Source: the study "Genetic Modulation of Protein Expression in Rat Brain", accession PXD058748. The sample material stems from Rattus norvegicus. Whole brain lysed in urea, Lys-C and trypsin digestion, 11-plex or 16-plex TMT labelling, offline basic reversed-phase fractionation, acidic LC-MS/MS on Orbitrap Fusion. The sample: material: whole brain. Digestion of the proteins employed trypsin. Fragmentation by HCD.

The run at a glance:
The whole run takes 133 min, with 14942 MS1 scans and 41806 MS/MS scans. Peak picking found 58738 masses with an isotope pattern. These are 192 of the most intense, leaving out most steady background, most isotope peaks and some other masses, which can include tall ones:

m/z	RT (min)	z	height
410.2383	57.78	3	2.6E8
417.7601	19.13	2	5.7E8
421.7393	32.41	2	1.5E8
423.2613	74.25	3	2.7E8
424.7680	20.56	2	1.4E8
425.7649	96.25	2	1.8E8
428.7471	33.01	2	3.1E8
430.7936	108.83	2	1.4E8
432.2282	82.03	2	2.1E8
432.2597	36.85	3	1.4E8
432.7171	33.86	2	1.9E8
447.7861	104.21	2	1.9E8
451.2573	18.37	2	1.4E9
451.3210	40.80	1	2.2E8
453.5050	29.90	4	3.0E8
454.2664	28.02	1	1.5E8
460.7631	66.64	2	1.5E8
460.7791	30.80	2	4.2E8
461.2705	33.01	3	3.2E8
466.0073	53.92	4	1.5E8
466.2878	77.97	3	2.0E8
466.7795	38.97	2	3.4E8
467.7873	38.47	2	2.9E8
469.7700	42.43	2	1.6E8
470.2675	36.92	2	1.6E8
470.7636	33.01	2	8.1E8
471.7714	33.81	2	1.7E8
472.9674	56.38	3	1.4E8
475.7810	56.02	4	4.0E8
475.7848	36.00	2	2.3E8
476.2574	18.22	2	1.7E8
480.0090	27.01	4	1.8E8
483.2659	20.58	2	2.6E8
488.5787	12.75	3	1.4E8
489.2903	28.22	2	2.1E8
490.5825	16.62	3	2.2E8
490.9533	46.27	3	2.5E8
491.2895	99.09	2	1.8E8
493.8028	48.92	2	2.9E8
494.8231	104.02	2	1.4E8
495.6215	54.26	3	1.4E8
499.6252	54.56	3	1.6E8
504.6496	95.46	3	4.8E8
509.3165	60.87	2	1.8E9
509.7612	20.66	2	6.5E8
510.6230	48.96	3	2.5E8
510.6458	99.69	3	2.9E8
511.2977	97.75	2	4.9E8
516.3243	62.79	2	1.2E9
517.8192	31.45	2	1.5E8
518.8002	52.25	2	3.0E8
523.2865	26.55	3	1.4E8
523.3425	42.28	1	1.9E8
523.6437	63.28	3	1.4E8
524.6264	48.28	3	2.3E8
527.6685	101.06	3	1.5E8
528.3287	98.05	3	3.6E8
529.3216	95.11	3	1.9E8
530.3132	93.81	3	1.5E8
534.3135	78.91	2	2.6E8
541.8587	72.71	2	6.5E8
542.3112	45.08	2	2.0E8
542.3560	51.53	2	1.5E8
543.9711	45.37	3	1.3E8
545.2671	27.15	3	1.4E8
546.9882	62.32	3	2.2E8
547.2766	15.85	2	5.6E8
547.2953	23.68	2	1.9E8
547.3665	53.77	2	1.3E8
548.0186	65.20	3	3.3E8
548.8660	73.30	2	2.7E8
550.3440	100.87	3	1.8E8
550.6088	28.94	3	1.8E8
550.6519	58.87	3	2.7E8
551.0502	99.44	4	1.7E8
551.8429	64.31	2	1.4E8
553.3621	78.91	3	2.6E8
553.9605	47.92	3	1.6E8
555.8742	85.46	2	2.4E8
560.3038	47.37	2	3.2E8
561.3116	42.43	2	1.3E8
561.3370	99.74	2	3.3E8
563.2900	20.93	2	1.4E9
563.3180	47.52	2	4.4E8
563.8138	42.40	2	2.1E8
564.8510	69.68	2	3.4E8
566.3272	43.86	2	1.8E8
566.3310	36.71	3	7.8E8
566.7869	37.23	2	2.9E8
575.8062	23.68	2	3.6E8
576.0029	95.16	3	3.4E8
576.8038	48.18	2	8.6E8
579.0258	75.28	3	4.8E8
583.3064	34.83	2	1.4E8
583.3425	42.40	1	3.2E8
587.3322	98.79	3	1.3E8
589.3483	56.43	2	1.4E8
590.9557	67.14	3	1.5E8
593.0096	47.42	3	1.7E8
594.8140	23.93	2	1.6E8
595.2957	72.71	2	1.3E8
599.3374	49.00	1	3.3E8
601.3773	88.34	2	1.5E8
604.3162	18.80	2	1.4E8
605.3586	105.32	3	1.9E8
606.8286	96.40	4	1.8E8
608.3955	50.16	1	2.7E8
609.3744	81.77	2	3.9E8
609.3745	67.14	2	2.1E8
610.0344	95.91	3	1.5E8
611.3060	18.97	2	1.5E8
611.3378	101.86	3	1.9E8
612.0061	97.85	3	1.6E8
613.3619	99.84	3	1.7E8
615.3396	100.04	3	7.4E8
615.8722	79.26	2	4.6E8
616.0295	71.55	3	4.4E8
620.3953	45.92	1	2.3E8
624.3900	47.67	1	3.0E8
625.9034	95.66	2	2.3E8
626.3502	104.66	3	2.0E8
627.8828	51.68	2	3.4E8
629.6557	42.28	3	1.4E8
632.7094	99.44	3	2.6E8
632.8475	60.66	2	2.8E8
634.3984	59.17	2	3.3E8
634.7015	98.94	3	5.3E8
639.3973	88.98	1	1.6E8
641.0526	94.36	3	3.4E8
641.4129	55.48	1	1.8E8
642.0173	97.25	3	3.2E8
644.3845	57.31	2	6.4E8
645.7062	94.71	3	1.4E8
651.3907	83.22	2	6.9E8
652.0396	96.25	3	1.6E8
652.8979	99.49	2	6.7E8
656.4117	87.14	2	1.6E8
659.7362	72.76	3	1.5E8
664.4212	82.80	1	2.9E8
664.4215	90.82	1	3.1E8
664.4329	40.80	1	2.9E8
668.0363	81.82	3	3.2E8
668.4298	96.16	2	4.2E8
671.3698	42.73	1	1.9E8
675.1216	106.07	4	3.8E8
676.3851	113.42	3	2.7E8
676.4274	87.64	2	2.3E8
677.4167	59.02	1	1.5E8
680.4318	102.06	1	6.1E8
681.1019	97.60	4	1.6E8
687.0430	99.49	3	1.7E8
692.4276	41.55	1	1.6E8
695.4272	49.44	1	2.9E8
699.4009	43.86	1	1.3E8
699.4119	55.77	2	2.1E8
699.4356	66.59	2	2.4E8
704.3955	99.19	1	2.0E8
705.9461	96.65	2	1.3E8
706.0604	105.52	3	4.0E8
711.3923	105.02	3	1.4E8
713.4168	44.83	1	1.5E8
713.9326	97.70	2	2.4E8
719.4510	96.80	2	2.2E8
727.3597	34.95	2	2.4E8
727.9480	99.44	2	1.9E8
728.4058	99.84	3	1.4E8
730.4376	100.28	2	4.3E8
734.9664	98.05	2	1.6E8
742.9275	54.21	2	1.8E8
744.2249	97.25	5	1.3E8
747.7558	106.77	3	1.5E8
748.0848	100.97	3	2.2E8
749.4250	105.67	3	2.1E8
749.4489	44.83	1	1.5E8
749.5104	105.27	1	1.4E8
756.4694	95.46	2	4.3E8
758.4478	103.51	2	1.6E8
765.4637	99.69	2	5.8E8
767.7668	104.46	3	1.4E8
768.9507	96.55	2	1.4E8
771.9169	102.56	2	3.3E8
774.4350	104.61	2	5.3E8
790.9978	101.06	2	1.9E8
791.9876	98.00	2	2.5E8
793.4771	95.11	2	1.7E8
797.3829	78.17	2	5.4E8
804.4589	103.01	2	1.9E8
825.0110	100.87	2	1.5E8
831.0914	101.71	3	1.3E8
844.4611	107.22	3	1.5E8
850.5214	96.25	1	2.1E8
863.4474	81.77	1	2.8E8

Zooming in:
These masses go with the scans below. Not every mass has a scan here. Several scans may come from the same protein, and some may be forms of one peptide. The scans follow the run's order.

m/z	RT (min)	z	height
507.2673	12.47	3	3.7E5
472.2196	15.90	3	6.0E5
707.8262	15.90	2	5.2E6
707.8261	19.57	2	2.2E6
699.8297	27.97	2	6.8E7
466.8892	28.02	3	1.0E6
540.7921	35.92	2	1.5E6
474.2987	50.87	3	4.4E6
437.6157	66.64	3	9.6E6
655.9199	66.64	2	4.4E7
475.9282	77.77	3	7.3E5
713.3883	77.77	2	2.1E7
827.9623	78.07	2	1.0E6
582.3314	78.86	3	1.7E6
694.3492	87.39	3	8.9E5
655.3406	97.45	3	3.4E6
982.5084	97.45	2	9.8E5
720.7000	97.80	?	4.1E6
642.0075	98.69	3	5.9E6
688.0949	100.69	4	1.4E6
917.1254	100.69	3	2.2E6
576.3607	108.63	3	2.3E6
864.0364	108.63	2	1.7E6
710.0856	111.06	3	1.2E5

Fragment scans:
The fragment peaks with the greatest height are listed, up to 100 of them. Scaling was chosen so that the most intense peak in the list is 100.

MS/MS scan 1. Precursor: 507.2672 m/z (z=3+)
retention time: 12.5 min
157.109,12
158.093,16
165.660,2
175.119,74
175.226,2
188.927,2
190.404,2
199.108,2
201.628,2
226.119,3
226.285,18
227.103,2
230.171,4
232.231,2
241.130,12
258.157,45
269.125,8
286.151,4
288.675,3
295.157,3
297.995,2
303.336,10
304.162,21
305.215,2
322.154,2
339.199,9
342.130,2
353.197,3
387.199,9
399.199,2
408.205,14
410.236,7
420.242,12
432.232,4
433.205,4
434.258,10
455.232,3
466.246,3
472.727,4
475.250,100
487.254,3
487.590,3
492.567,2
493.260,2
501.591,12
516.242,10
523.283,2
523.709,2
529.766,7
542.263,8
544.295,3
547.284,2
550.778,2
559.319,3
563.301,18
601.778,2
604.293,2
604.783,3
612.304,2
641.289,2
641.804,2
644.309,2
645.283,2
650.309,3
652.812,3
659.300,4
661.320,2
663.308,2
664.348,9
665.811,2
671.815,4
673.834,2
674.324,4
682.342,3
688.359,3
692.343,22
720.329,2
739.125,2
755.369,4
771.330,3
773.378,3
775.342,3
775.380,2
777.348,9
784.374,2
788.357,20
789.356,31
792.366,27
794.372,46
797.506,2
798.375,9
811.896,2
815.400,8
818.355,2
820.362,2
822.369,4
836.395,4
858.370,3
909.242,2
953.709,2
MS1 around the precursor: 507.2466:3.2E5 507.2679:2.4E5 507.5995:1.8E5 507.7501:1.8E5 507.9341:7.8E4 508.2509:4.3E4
Best hit: (tmtpro)-DREPEREER (98%)
Protein: Epsin-3 (Epn3, Q4V882)
Peak identities: y1-H2O 157.109; y1-NH3 158.093; y1 175.119; y2-H2O 286.151; b2^2 288.675; y4^2 295.157; y2 304.162; whole tag 305.215; b3^2 353.197; y6-H2O^2 399.199; y6^2 408.205; b1 420.242; y3 433.205; b5^2 466.246; y7^2 472.727; prec-NH3^3 501.591; y8-NH3^2 542.263; b6^2 544.295; y8^2 550.778; b2-NH3 559.319; internal PEREE 641.289; b3-NH3 688.359; y6-NH3 798.375; y6 815.400

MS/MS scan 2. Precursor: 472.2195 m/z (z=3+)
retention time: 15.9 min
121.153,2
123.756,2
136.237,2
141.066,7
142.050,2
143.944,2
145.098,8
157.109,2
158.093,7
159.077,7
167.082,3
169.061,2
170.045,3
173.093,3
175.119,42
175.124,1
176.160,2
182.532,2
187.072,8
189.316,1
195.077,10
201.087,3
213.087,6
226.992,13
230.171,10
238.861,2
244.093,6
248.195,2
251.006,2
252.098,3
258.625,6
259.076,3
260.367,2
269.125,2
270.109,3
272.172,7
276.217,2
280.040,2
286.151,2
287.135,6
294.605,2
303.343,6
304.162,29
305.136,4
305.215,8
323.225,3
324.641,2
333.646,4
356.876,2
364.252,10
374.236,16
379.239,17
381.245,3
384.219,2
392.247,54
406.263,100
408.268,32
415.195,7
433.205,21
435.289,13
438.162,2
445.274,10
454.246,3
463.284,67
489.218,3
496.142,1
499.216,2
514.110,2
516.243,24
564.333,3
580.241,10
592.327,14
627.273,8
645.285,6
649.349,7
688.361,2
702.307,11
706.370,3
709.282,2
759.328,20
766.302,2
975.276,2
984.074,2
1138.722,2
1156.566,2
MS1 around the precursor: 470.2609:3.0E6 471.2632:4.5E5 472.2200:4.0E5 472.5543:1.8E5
Best hit: (tmtpro)-SAEGGEM(ox)EER (99%)
Protein: Plasma membrane calcium-transporting ATPase 3 (Atp2b3, Q64568)
Peak identities: y1-H2O 157.109; y1-NH3 158.093; internal EG-CO 159.077; internal EG-H2O 169.061; internal AE-CO 173.093; y1 175.119; internal EG 187.072; internal AE 201.087; internal EGG 244.093; y2-H2O 286.151; y2-NH3 287.135; y2 304.162; whole tag 305.215; a1 364.252; b1 392.247; y3-H2O 415.195; y3 433.205; a2 435.289; b2-H2O 445.274; b2 463.284; y4-CH4SO 516.243; a3 564.333; y4 580.241; b3 592.327; y5-CH4SO 645.285; b4 649.349; b5-H2O 688.361; y6-CH4SO 702.307; b5 706.370; y5 709.282; y7-CH4SO 759.328; y6 766.302

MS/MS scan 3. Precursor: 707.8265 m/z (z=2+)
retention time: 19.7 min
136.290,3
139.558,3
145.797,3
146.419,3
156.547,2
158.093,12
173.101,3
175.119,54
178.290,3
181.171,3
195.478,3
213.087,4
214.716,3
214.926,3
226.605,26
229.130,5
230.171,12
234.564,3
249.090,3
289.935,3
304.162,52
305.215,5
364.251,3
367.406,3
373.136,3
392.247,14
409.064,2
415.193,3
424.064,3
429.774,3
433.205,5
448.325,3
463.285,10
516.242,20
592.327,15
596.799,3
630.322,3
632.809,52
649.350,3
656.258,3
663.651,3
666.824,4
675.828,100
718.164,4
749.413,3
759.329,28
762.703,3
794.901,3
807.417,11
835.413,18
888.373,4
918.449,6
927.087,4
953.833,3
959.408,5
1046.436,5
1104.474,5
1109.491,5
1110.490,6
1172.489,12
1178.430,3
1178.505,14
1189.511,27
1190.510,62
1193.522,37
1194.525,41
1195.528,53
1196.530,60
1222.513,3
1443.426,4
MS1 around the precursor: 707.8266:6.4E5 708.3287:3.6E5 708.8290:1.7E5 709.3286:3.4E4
Same neutral mass as scan 2, at another charge, but 4 min later. Shared peaks include scan 2's b1, b2, b3, b4, y1, y2 and y3.
Best hit: (tmtpro)-SAEGGEM(ox)EER (99%)
Protein: Plasma membrane calcium-transporting ATPase 3 (Atp2b3, Q64568)
Peak identities: y1-NH3 158.093; y1 175.119; y2 304.162; whole tag 305.215; a1 364.251; internal EGGE 373.136; b1 392.247; y3-H2O 415.193; y3 433.205; b2 463.285; y4-CH4SO 516.242; b3 592.327; b4 649.350; prec-CH4SO^2 675.828; y7-CH4SO 759.329; a6 807.417; b6 835.413; y8-CH4SO 888.373; b7-CH4SO 918.449; y9-CH4SO 959.408; b9-H2O 1222.513

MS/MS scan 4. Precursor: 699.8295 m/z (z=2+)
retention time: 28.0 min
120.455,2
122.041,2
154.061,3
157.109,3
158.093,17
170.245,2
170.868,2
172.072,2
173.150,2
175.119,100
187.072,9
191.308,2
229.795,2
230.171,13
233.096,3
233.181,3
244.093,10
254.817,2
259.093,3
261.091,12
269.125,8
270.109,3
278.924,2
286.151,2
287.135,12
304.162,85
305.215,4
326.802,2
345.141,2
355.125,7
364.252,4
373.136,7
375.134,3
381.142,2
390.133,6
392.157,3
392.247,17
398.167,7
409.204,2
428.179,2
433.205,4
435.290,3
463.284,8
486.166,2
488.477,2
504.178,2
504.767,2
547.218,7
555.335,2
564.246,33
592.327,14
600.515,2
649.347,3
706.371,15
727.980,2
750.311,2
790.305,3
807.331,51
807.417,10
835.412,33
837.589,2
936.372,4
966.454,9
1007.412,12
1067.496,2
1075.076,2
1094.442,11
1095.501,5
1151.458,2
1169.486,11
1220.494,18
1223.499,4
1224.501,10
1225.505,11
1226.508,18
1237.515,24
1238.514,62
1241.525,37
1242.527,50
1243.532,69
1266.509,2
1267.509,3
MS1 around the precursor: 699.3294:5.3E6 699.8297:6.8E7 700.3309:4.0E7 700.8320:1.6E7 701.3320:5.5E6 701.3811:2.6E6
Relative to scan 2, the neutral mass is about 15.99 Da lighter. Recurring here: that scan's b1, b2, b3, b4, b5, y1, y2 and y3. Shifted by that mass: that scan's y4 to 564.246, y6 to 750.311.
Best hit: (tmtpro)-SAEGGEMEER (99%)
Protein: Plasma membrane calcium-transporting ATPase 3 (Atp2b3, Q64568)
Peak identities: y1-H2O 157.109; y1-NH3 158.093; y1 175.119; internal EG 187.072; internal EM-CO 233.096; internal EGG 244.093; internal EE 259.093; internal EM 261.091; y2-H2O 286.151; y2-NH3 287.135; y2 304.162; whole tag 305.215; a1 364.252; internal EGGE 373.136; internal GGEM 375.134; internal EME 390.133; b1 392.247; y3 433.205; a2 435.290; b2 463.284; y4-NH3 547.218; y4 564.246; b3 592.327; b4 649.347; b5 706.371; y6 750.311; y7-NH3 790.305; y7 807.331; a6 807.417; b6 835.412; y8 936.372; b7 966.454; y9 1007.412; a8 1067.496; b8 1095.501

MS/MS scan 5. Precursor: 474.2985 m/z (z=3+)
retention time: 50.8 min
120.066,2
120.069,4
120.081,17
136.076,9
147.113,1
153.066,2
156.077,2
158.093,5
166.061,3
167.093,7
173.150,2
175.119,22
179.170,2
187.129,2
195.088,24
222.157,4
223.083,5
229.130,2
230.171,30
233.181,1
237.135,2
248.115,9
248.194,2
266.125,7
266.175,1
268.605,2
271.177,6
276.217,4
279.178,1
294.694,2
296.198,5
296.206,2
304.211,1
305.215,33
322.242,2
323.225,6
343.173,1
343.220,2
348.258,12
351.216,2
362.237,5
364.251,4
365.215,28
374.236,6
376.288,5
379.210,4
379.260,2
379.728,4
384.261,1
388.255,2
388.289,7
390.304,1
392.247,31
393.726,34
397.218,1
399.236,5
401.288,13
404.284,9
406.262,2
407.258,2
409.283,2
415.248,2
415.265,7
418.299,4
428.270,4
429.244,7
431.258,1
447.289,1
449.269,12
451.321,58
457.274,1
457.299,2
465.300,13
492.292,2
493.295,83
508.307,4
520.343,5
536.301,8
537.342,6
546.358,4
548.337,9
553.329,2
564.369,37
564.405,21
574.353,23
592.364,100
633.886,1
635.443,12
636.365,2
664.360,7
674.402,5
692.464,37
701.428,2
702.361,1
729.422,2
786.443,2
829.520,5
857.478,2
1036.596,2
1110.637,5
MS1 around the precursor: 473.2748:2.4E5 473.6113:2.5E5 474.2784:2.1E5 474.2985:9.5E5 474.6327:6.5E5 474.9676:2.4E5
Best hit: (tmtpro)-STVHGALK(tmtpro) (99%)
Protein: Wolframin ER transmembrane glycoprotein (Wfs1, E9PT53)
Peak identities: internal HG-CO 167.093; internal HG 195.088; internal VH 237.135; internal HGA 266.125; whole tag 305.215; a1 364.251; b4^2 365.215; internal HGAL 379.210; b1 392.247; b5^2 393.726; y5^2 415.265; b6^2 429.244; y1 451.321; a2 465.300; b2 493.295; a3 564.369; y2 564.405; b3-H2O 574.353; b3 592.364; y3 635.443; y4 692.464; a4 701.428; b4 729.422; b5 786.443; y5 829.520; b6 857.478

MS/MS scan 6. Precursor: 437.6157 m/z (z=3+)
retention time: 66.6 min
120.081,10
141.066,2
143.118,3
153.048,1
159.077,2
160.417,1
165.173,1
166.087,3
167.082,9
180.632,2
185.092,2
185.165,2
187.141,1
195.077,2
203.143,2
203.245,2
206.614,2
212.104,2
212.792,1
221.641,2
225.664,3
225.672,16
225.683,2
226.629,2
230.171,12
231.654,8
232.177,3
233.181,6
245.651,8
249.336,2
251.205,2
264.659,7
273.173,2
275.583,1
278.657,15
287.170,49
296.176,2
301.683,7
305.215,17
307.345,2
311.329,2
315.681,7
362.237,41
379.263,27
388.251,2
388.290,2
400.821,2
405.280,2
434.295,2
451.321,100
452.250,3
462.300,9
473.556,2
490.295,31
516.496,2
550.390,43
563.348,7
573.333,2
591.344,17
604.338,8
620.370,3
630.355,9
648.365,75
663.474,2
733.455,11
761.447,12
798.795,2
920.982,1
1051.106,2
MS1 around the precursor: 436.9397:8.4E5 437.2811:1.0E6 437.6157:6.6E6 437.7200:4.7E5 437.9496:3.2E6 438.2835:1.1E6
Best hit: (tmtpro)-GQTGLVK(tmtpro) (99%)
Protein: Serine/threonine-protein kinase BRSK1 (Brsk1, B2DD29) (or a close relative)
Peak identities: internal TG-H2O 141.066; internal TG 159.077; whole tag 305.215; b1 362.237; y1-NH3 434.295; y1 451.321; a2 462.300; b2 490.295; y2 550.390; a3 563.348; b3-H2O 573.333; b3 591.344; a4 620.370; b4-H2O 630.355; b4 648.365; y3 663.474; a5 733.455; b5 761.447

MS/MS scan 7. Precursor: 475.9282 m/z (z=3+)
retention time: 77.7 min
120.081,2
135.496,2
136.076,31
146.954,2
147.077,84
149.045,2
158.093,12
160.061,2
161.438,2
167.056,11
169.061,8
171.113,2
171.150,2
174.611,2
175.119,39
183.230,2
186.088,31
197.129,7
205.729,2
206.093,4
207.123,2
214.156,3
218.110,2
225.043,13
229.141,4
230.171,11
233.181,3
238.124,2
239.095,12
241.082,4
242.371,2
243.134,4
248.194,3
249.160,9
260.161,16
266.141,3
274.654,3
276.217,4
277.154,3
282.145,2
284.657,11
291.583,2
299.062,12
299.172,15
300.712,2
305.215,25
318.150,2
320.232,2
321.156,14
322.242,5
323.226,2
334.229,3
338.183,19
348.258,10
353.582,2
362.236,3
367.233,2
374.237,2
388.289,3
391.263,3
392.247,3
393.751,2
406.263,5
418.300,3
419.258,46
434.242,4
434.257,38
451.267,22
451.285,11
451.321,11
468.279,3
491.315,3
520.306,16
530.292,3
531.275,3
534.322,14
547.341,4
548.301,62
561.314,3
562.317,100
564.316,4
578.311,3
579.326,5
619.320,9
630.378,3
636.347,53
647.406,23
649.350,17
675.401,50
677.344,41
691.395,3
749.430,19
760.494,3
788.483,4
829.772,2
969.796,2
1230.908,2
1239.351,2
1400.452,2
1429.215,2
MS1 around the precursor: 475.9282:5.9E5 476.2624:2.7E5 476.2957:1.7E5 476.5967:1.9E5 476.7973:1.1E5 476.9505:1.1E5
Best hit: (tmtpro)-NEELGQLYR (99%)
Protein: Pyridoxine-5'-phosphate oxidase (Pnpo, O88794)
Peak identities: immonium Y 136.076; y1-NH3 158.093; y1 175.119; internal LGQ 299.172; whole tag 305.215; y2-NH3 321.156; y2 338.183; a1 391.263; b1 419.258; y3-NH3 434.242; y3 451.267; a2 520.306; b2-H2O 530.292; b2-NH3 531.275; b2 548.301; y4-H2O 561.314; y4 579.326; y5-NH3 619.320; y5 636.347; a3 649.350; b3 677.344; y6 749.430

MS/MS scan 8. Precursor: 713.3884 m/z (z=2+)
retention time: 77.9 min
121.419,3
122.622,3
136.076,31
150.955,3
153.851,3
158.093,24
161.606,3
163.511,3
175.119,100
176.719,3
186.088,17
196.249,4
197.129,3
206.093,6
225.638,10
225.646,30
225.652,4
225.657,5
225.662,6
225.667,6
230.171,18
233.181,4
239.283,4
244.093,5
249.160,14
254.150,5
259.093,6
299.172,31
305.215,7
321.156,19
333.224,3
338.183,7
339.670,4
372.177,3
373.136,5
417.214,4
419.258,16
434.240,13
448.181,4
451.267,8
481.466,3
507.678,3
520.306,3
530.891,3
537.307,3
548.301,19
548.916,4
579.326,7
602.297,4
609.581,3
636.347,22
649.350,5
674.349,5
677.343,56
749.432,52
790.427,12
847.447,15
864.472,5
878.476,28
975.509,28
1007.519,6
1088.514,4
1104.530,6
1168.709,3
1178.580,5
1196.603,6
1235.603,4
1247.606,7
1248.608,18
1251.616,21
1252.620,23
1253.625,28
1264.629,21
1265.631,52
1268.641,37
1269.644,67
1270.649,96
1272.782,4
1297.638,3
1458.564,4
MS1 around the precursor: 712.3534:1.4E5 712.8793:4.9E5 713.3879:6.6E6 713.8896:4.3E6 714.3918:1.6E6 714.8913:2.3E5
The same neutral mass as scan 7, at another charge and at about the same time. Shared peaks include scan 7's b2, b3, y1, y2, y3, y4, y5 and y6.
Best hit: (tmtpro)-NEELGQLYR (99%)
Protein: Pyridoxine-5'-phosphate oxidase (Pnpo, O88794)
Peak identities: immonium Y 136.076; y1-NH3 158.093; y1 175.119; internal GQ 186.088; internal EE 259.093; internal LGQ 299.172; whole tag 305.215; y2-NH3 321.156; y2 338.183; internal EEL 372.177; b1 419.258; y3-NH3 434.240; y3 451.267; a2 520.306; b2 548.301; y4 579.326; y5 636.347; a3 649.350; b3 677.343; y6 749.432; b4 790.427; b5 847.447; y7 878.476; b6 975.509; y8 1007.519

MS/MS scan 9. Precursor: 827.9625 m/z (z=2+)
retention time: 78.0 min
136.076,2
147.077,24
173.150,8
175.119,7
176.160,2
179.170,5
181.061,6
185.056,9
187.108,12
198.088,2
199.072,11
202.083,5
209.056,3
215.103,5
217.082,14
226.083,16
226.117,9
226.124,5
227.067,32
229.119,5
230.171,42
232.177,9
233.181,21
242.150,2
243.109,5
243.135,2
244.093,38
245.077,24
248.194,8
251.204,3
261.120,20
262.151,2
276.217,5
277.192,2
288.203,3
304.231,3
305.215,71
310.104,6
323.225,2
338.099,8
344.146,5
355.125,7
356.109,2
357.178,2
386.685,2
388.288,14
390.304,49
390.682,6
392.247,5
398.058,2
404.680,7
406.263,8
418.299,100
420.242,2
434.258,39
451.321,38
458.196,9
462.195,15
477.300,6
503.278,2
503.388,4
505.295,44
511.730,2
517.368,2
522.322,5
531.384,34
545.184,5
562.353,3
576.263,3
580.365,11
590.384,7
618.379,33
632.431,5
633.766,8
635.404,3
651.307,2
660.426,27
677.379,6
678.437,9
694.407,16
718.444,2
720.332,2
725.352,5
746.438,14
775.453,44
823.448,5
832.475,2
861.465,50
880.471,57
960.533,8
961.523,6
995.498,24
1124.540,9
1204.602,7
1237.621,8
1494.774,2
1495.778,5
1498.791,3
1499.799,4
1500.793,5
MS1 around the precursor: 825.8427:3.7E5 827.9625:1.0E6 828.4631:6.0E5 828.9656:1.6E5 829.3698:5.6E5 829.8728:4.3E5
Best hit: (tmtpro)-ILEDGDRYTLR (30%) or something else (70%)
Protein: Obscurin, cytoskeletal calmodulin and titin-interacting RhoGEF (Obscn, A0A0G2JUP3), if the peptide is right
Peak identities: immonium Y 136.076; y1 175.119; y2 288.203; whole tag 305.215; a1 390.304; b1 418.299; a2 503.388; b2 531.384; a3 632.431; b3 660.426; b4 775.453; y6 823.448; b5 832.475; y7 880.471; y8 995.498; y9 1124.540; y10 1237.621

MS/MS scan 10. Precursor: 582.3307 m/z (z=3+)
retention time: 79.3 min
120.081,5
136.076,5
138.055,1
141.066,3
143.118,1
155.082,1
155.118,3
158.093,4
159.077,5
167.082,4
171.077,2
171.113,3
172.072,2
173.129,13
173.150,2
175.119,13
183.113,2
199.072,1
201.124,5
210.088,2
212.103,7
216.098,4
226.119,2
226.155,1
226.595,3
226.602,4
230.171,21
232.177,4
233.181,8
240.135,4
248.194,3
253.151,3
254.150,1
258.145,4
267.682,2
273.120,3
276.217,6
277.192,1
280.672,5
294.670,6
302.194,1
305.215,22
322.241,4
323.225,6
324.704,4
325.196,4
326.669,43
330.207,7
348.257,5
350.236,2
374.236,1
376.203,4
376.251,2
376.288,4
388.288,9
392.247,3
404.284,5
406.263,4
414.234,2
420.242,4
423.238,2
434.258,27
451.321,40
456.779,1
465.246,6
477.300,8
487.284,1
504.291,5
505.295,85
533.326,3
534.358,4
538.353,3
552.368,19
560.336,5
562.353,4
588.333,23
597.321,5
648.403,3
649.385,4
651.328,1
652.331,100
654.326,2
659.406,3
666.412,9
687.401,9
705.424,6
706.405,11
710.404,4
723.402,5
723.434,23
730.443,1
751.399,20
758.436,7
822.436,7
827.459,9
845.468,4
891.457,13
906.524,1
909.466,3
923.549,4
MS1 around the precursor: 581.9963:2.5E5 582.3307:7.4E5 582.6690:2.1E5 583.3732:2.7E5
Best hit: (tmtpro)-EAM(ox)VASLGNTK(tmtpro) (99%)
Protein: Adenylate kinase 5 (Ak5, A0A8I6GL77)
Peak identities: internal AS-H2O 141.066; internal VA-CO 143.118; internal AS 159.077; internal VA 171.113; internal GN 172.072; internal SL-CO 173.129; internal SL-H2O 183.113; internal SL 201.124; internal NT 216.098; internal VAS-H2O 240.135; internal VAS 258.145; y2-H2O^2 267.682; internal GNT 273.120; whole tag 305.215; y3-H2O^2 324.704; y3-NH3^2 325.196; a1 406.263; y9^3 414.234; b1 434.258; y1 451.321; a2 477.300; b2-H2O 487.284; b2 505.295; y2-H2O 534.358; y2 552.368; b3-CH4SO 588.333; y3-H2O 648.403; y3-NH3 649.385; b3 652.331; y3 666.412; b4-CH4SO 687.401; y4-H2O 705.424; y4-NH3 706.405; a4 723.402; y4 723.434; b4 751.399; b5-CH4SO 758.436; b5 822.436; b6-CH4SO 845.468; b6-H2O 891.457; y6-NH3 906.524; b6 909.466; y6 923.549

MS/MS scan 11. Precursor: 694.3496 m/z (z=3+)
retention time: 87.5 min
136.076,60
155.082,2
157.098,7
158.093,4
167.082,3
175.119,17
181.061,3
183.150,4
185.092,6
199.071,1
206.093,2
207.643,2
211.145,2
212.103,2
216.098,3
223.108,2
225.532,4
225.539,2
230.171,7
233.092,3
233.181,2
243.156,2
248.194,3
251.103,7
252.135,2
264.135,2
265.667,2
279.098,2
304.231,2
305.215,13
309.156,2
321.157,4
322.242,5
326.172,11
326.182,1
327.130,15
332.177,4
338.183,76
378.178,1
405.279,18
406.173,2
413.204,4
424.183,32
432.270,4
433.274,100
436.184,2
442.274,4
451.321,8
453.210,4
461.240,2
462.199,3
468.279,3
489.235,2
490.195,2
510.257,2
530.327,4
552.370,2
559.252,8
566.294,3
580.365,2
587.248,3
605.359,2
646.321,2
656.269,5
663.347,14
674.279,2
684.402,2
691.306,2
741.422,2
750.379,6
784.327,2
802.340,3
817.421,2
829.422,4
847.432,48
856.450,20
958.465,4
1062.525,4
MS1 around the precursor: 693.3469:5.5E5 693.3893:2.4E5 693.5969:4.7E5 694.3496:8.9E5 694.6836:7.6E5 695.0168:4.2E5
Best hit: (tmtpro)-QPPGGDYSQPSPLDYR (99%)
Protein: Membrane-associated guanylate kinase, WW and PDZ domain-containing protein 2 (Magi2, O88382)
Peak identities: immonium Y 136.076; internal PG 155.082; internal PS-CO 157.098; y1-NH3 158.093; internal PS-H2O 167.082; y1 175.119; internal PL-CO 183.150; internal PS 185.092; internal PL 211.145; internal PGG 212.103; internal SQ 216.098; internal YS-CO 223.108; internal YS-H2O 233.092; internal YS 251.103; internal PPG 252.135; internal DY 279.098; whole tag 305.215; internal PPGG 309.156; y2-NH3 321.157; internal PLD 326.172; internal PGGD 327.130; y5^2 332.177; y2 338.183; a1 405.279; internal SPLD 413.204; internal PPGGD 424.183; b1 433.274; y3-NH3 436.184; y3 453.210; internal PLDY 489.235; internal PGGDY 490.195; internal PSPLD 510.257; b2 530.327; y4 566.294; internal PPGGDY 587.248; y5-NH3 646.321; y5 663.347; b4 684.402; b5 741.422; y6 750.379; y7-H2O 829.422; y7 847.432; b6 856.450; y8-NH3 958.465; y9 1062.525

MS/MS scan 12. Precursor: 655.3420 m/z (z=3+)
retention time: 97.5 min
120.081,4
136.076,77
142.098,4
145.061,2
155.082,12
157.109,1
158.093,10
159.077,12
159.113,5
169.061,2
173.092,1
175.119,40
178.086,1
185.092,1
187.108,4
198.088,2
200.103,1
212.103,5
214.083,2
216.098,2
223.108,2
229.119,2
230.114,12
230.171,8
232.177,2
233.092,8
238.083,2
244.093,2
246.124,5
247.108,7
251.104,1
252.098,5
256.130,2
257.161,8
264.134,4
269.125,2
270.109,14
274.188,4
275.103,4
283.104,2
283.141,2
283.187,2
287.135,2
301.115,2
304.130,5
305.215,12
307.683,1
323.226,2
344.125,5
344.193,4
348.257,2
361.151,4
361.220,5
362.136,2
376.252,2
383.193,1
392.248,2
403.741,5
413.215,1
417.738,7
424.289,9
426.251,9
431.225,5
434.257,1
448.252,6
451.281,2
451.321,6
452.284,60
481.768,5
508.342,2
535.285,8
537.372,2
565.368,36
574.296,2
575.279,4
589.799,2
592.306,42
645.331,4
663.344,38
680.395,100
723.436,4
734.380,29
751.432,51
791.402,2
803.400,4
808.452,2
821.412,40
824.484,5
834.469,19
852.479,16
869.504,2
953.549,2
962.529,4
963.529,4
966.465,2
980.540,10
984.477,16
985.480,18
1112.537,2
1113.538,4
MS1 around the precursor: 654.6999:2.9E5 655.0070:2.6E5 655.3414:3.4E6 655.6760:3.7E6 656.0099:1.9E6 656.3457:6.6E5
Best hit: (tmtpro)-FLDATQYSAAGSSSVR (99%)
Protein: Exocyst complex component 4 (Exoc4, Q62824)
Peak identities: immonium F 120.081; immonium Y 136.076; internal GS 145.061; internal AT-H2O 155.082; y1-H2O 157.109; y1-NH3 158.093; internal SA 159.077; internal SV-CO 159.113; internal AT 173.092; y1 175.119; internal SV 187.108; internal AGS-H2O 198.088; internal AAG 200.103; internal TQ-H2O 212.103; internal AGS 216.098; internal YS-CO 223.108; internal LD 229.119; internal TQ 230.114; internal YS-H2O 233.092; internal YS 251.104; y2-NH3 257.161; y2 274.188; internal SAAG 287.135; whole tag 305.215; y3-NH3 344.193; y3 361.220; a1 424.289; y4-NH3 431.225; y4 448.252; b1 452.284; y5 535.285; a2 537.372; b2 565.368; y6-H2O 574.296; y6-NH3 575.279; y6 592.306; y7-H2O 645.331; y7 663.344; b3 680.395; a4 723.436; y8 734.380; b4 751.432; y9-H2O 803.400; y9 821.412; a5 824.484; b5-H2O 834.469; b5 852.479; b6-H2O 962.529; b6-H2O M+1 963.529; y10-H2O 966.465; b6 980.540; y10 984.477; y10 M+1 985.480; y11 1112.537

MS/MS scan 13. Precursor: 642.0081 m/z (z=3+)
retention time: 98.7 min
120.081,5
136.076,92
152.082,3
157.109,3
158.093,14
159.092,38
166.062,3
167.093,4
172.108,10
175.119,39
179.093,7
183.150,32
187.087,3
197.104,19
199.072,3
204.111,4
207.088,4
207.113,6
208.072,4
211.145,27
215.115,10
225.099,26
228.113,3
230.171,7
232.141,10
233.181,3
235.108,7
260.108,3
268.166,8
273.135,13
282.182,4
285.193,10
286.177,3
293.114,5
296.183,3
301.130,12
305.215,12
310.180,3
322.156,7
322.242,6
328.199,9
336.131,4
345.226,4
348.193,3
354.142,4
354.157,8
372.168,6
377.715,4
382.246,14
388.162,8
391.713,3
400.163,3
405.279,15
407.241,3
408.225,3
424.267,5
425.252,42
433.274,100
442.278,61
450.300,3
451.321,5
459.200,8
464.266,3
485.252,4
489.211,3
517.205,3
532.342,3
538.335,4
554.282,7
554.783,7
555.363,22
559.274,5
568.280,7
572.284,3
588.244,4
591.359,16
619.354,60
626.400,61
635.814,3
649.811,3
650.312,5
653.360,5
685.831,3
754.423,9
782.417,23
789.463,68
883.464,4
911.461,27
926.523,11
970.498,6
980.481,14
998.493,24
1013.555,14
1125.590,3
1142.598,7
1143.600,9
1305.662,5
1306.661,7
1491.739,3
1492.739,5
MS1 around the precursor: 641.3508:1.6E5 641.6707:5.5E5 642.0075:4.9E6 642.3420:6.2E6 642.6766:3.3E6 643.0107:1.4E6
Best hit: (tmtpro)-QWYESHYALPLGR (99%)
Protein: Small ribosomal subunit protein eS8 (Rps8, P62243)
Peak identities: immonium Y 136.076; y1-H2O 157.109; y1-NH3 158.093; immonium W 159.092; y1 175.119; internal LP-CO 183.150; internal SH-CO 197.104; internal SH-H2O 207.088; internal YA-CO 207.113; internal LP 211.145; y2-NH3 215.115; internal SH 225.099; y2 232.141; internal YA 235.108; internal PLG 268.166; internal HY-CO 273.135; internal ALP 282.182; internal YE 293.114; internal HY 301.130; whole tag 305.215; y3-NH3 328.199; internal ESH-H2O 336.131; y3 345.226; internal YAL 348.193; internal ESH 354.142; internal HYA 372.168; internal SHY 388.162; a1 405.279; y4-H2O 424.267; y4-NH3 425.252; b1 433.274; y4 442.278; internal SHYA 459.200; internal HYAL 485.252; internal YESH 517.205; y5-NH3 538.335; y5 555.363; b6-H2O^2 559.274; b6^2 568.280; a2 591.359; b2 619.354; y6 626.400; b7^2 649.811; b7^2 M+1 650.312; a3 754.423; b3 782.417; y7 789.463; a4 883.464; b4 911.461; y8 926.523; a5 970.498; b5-H2O 980.481; b5 998.493; y9 1013.555; y10 1142.598; y10 M+1 1143.600; y11 1305.662; y11 M+1 1306.661; y12 1491.739; y12 M+1 1492.739

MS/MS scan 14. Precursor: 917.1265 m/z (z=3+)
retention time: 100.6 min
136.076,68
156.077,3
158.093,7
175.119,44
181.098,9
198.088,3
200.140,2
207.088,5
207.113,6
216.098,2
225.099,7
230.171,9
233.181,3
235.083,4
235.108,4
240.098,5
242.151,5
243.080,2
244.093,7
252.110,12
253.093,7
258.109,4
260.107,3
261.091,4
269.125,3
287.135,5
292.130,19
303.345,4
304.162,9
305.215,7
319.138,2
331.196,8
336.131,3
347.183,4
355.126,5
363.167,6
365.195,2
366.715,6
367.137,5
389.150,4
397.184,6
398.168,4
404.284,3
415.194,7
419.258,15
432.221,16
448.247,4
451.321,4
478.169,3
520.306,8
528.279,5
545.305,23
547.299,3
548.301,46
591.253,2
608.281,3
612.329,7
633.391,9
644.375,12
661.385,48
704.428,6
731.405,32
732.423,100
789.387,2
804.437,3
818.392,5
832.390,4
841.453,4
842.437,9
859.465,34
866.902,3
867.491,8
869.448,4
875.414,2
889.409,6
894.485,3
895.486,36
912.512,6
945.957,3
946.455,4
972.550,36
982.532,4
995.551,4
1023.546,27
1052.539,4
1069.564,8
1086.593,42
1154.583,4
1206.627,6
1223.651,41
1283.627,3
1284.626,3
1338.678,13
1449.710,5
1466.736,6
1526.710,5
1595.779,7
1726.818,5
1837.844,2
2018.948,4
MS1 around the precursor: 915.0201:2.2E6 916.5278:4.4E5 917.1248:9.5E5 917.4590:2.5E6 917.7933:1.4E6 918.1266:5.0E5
Best hit: (tmtpro)-NELAYQMEQDHNLQSVLQER (99%)
Protein: ATP-dependent RNA helicase A (Dhx9, A0A8I6ABZ7)
Peak identities: immonium Y 136.076; y1-NH3 158.093; y1 175.119; internal QS-H2O 198.088; internal AY-CO 207.113; internal QS 216.098; internal DH-CO 225.099; internal AY 235.108; internal EQ-H2O 240.098; internal LQ 242.151; internal ME-H2O 243.080; internal QD 244.093; internal HN 252.110; internal DH 253.093; internal EQ 258.109; internal QM 260.107; internal ME 261.091; y2-NH3 287.135; internal YQ 292.130; y2 304.162; whole tag 305.215; internal AYQ 363.167; internal HNL 365.195; internal DHN 367.137; internal QME 389.150; y3-NH3 415.194; b1 419.258; y3 432.221; a2 520.306; y4-NH3 528.279; y4 545.305; b2 548.301; y10^2 612.329; a3 633.391; y5 644.375; b3 661.385; a4 704.428; y6 731.405; b4 732.423; y13-H2O^2 789.387; b11^2 832.390; y7-H2O 841.453; y7-NH3 842.437; y7 859.465; a5 867.491; b12^2 889.409; b5 895.486; b13^2 945.957; b13^2 M+1 946.455; y8 972.550; a6 995.551; b6 1023.546; y9-NH3 1069.564; y9 1086.593; b7 1154.583; y10-NH3 1206.627; y10 1223.651; b8 1283.627; b8 M+1 1284.626; y11 1338.678; y12-NH3 1449.710; y12 1466.736; b10 1526.710; y13 1595.779; y14 1726.818; y15-NH3 1837.844; b14 2018.948

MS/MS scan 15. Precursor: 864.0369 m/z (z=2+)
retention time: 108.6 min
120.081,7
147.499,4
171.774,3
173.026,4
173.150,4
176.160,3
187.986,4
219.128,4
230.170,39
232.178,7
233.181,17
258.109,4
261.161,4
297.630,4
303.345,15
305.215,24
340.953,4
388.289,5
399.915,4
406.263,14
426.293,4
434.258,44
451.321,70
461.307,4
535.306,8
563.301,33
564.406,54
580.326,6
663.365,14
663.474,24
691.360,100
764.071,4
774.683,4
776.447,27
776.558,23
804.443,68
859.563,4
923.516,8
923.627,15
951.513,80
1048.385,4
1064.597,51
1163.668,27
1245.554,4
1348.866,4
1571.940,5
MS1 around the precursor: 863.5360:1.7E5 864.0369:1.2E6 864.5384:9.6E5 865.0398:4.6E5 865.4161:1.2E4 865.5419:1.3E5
Best hit: (tmtpro)-EEQIFLVLK(tmtpro) (99%)
Protein: Serine/threonine-protein kinase BRSK1 (Brsk1, B2DD29)
Peak identities: immonium F 120.081; internal EQ 258.109; internal IF 261.161; whole tag 305.215; a1 406.263; b1 434.258; y1 451.321; a2 535.306; b2 563.301; y2 564.406; a3 663.365; y3 663.474; b3 691.360; a4 776.447; y4 776.558; b4 804.443; a5 923.516; y5 923.627; b5 951.513; b6 1064.597; b7 1163.668

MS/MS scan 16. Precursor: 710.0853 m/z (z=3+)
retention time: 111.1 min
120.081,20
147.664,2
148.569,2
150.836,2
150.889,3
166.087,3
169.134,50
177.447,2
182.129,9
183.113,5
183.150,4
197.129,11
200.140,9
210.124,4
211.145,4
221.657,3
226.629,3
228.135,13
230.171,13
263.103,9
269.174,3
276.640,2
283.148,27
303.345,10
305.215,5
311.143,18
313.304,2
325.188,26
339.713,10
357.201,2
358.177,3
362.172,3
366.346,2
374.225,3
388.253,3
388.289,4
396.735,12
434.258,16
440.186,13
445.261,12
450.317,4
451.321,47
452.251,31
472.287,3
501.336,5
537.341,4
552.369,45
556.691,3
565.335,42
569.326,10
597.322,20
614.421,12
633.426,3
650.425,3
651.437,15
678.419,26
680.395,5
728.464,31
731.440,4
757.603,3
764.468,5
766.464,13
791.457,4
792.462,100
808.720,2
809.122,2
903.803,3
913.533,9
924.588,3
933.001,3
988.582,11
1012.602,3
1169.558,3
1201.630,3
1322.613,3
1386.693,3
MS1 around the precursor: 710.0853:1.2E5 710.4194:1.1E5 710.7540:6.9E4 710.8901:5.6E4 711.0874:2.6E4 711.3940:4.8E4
Best hit: (tmtpro)-M(ox)LLNPVQVFDVTK(tmtpro) (99%)
Protein: Diacylglycerol kinase (Dgke, A0A096UWG9)
Peak identities: immonium F 120.081; internal PV-CO 169.134; internal PV 197.129; internal LN-CO 200.140; internal LN 228.135; internal FD 263.103; whole tag 305.215; internal LNP 325.188; internal VFD 362.172; y1 451.321; b1 452.251; b2-CH4SO 501.336; a2 537.341; y2 552.369; b2 565.335; b3-CH4SO 614.421; y3-H2O 633.426; a3 650.425; y3 651.437; b3 678.419; b4-CH4SO 728.464; a4 764.468; y4 766.464; b4 792.462; y5 913.533; b6-CH4SO 924.588; b6 988.582; y6 1012.602

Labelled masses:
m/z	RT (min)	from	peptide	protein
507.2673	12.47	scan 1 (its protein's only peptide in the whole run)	(tmtpro)-DREPEREER	Epn3 (rests on one peptide)
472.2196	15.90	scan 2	(tmtpro)-SAEGGEM(ox)EER	Atp2b3
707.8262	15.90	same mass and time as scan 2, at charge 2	(tmtpro)-SAEGGEM(ox)EER	Atp2b3
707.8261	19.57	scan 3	(tmtpro)-SAEGGEM(ox)EER	Atp2b3
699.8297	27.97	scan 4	(tmtpro)-SAEGGEMEER	Atp2b3
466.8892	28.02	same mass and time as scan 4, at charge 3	(tmtpro)-SAEGGEMEER	Atp2b3
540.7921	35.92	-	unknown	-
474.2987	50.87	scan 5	(tmtpro)-STVHGALK(tmtpro)	Wfs1
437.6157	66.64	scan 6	(tmtpro)-GQTGLVK(tmtpro)	Brsk1 (or a close relative)
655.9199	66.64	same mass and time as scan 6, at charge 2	(tmtpro)-GQTGLVK(tmtpro)	Brsk1 (or a close relative)
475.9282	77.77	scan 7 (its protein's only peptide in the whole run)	(tmtpro)-NEELGQLYR	Pnpo (rests on one peptide)
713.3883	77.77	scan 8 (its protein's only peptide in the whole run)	(tmtpro)-NEELGQLYR	Pnpo (rests on one peptide)
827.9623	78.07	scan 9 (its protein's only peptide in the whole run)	(tmtpro)-ILEDGDRYTLR (only a guess)	Obscn, if the peptide is right (rests on one peptide)
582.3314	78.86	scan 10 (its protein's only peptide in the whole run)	(tmtpro)-EAM(ox)VASLGNTK(tmtpro)	Ak5 (rests on one peptide)
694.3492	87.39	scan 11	(tmtpro)-QPPGGDYSQPSPLDYR	Magi2
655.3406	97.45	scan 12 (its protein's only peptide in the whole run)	(tmtpro)-FLDATQYSAAGSSSVR	Exoc4 (rests on one peptide)
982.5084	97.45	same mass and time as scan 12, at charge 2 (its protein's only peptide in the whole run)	(tmtpro)-FLDATQYSAAGSSSVR	Exoc4 (rests on one peptide)
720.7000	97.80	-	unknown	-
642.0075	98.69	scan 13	(tmtpro)-QWYESHYALPLGR	Rps8
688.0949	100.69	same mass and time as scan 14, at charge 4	(tmtpro)-NELAYQMEQDHNLQSVLQER	Dhx9
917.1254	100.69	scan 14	(tmtpro)-NELAYQMEQDHNLQSVLQER	Dhx9
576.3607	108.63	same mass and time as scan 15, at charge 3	(tmtpro)-EEQIFLVLK(tmtpro)	Brsk1
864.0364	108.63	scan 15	(tmtpro)-EEQIFLVLK(tmtpro)	Brsk1
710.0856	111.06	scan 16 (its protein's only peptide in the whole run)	(tmtpro)-M(ox)LLNPVQVFDVTK(tmtpro)	Dgke (rests on one peptide)

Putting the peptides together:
- Scans 6 and 15: 2 peptides of Serine/threonine-protein kinase BRSK1 (Brsk1, B2DD29). These scans cover residues 43-49 and 605-613 of its 778 residues. 1 of the peptides could also come from a close relative.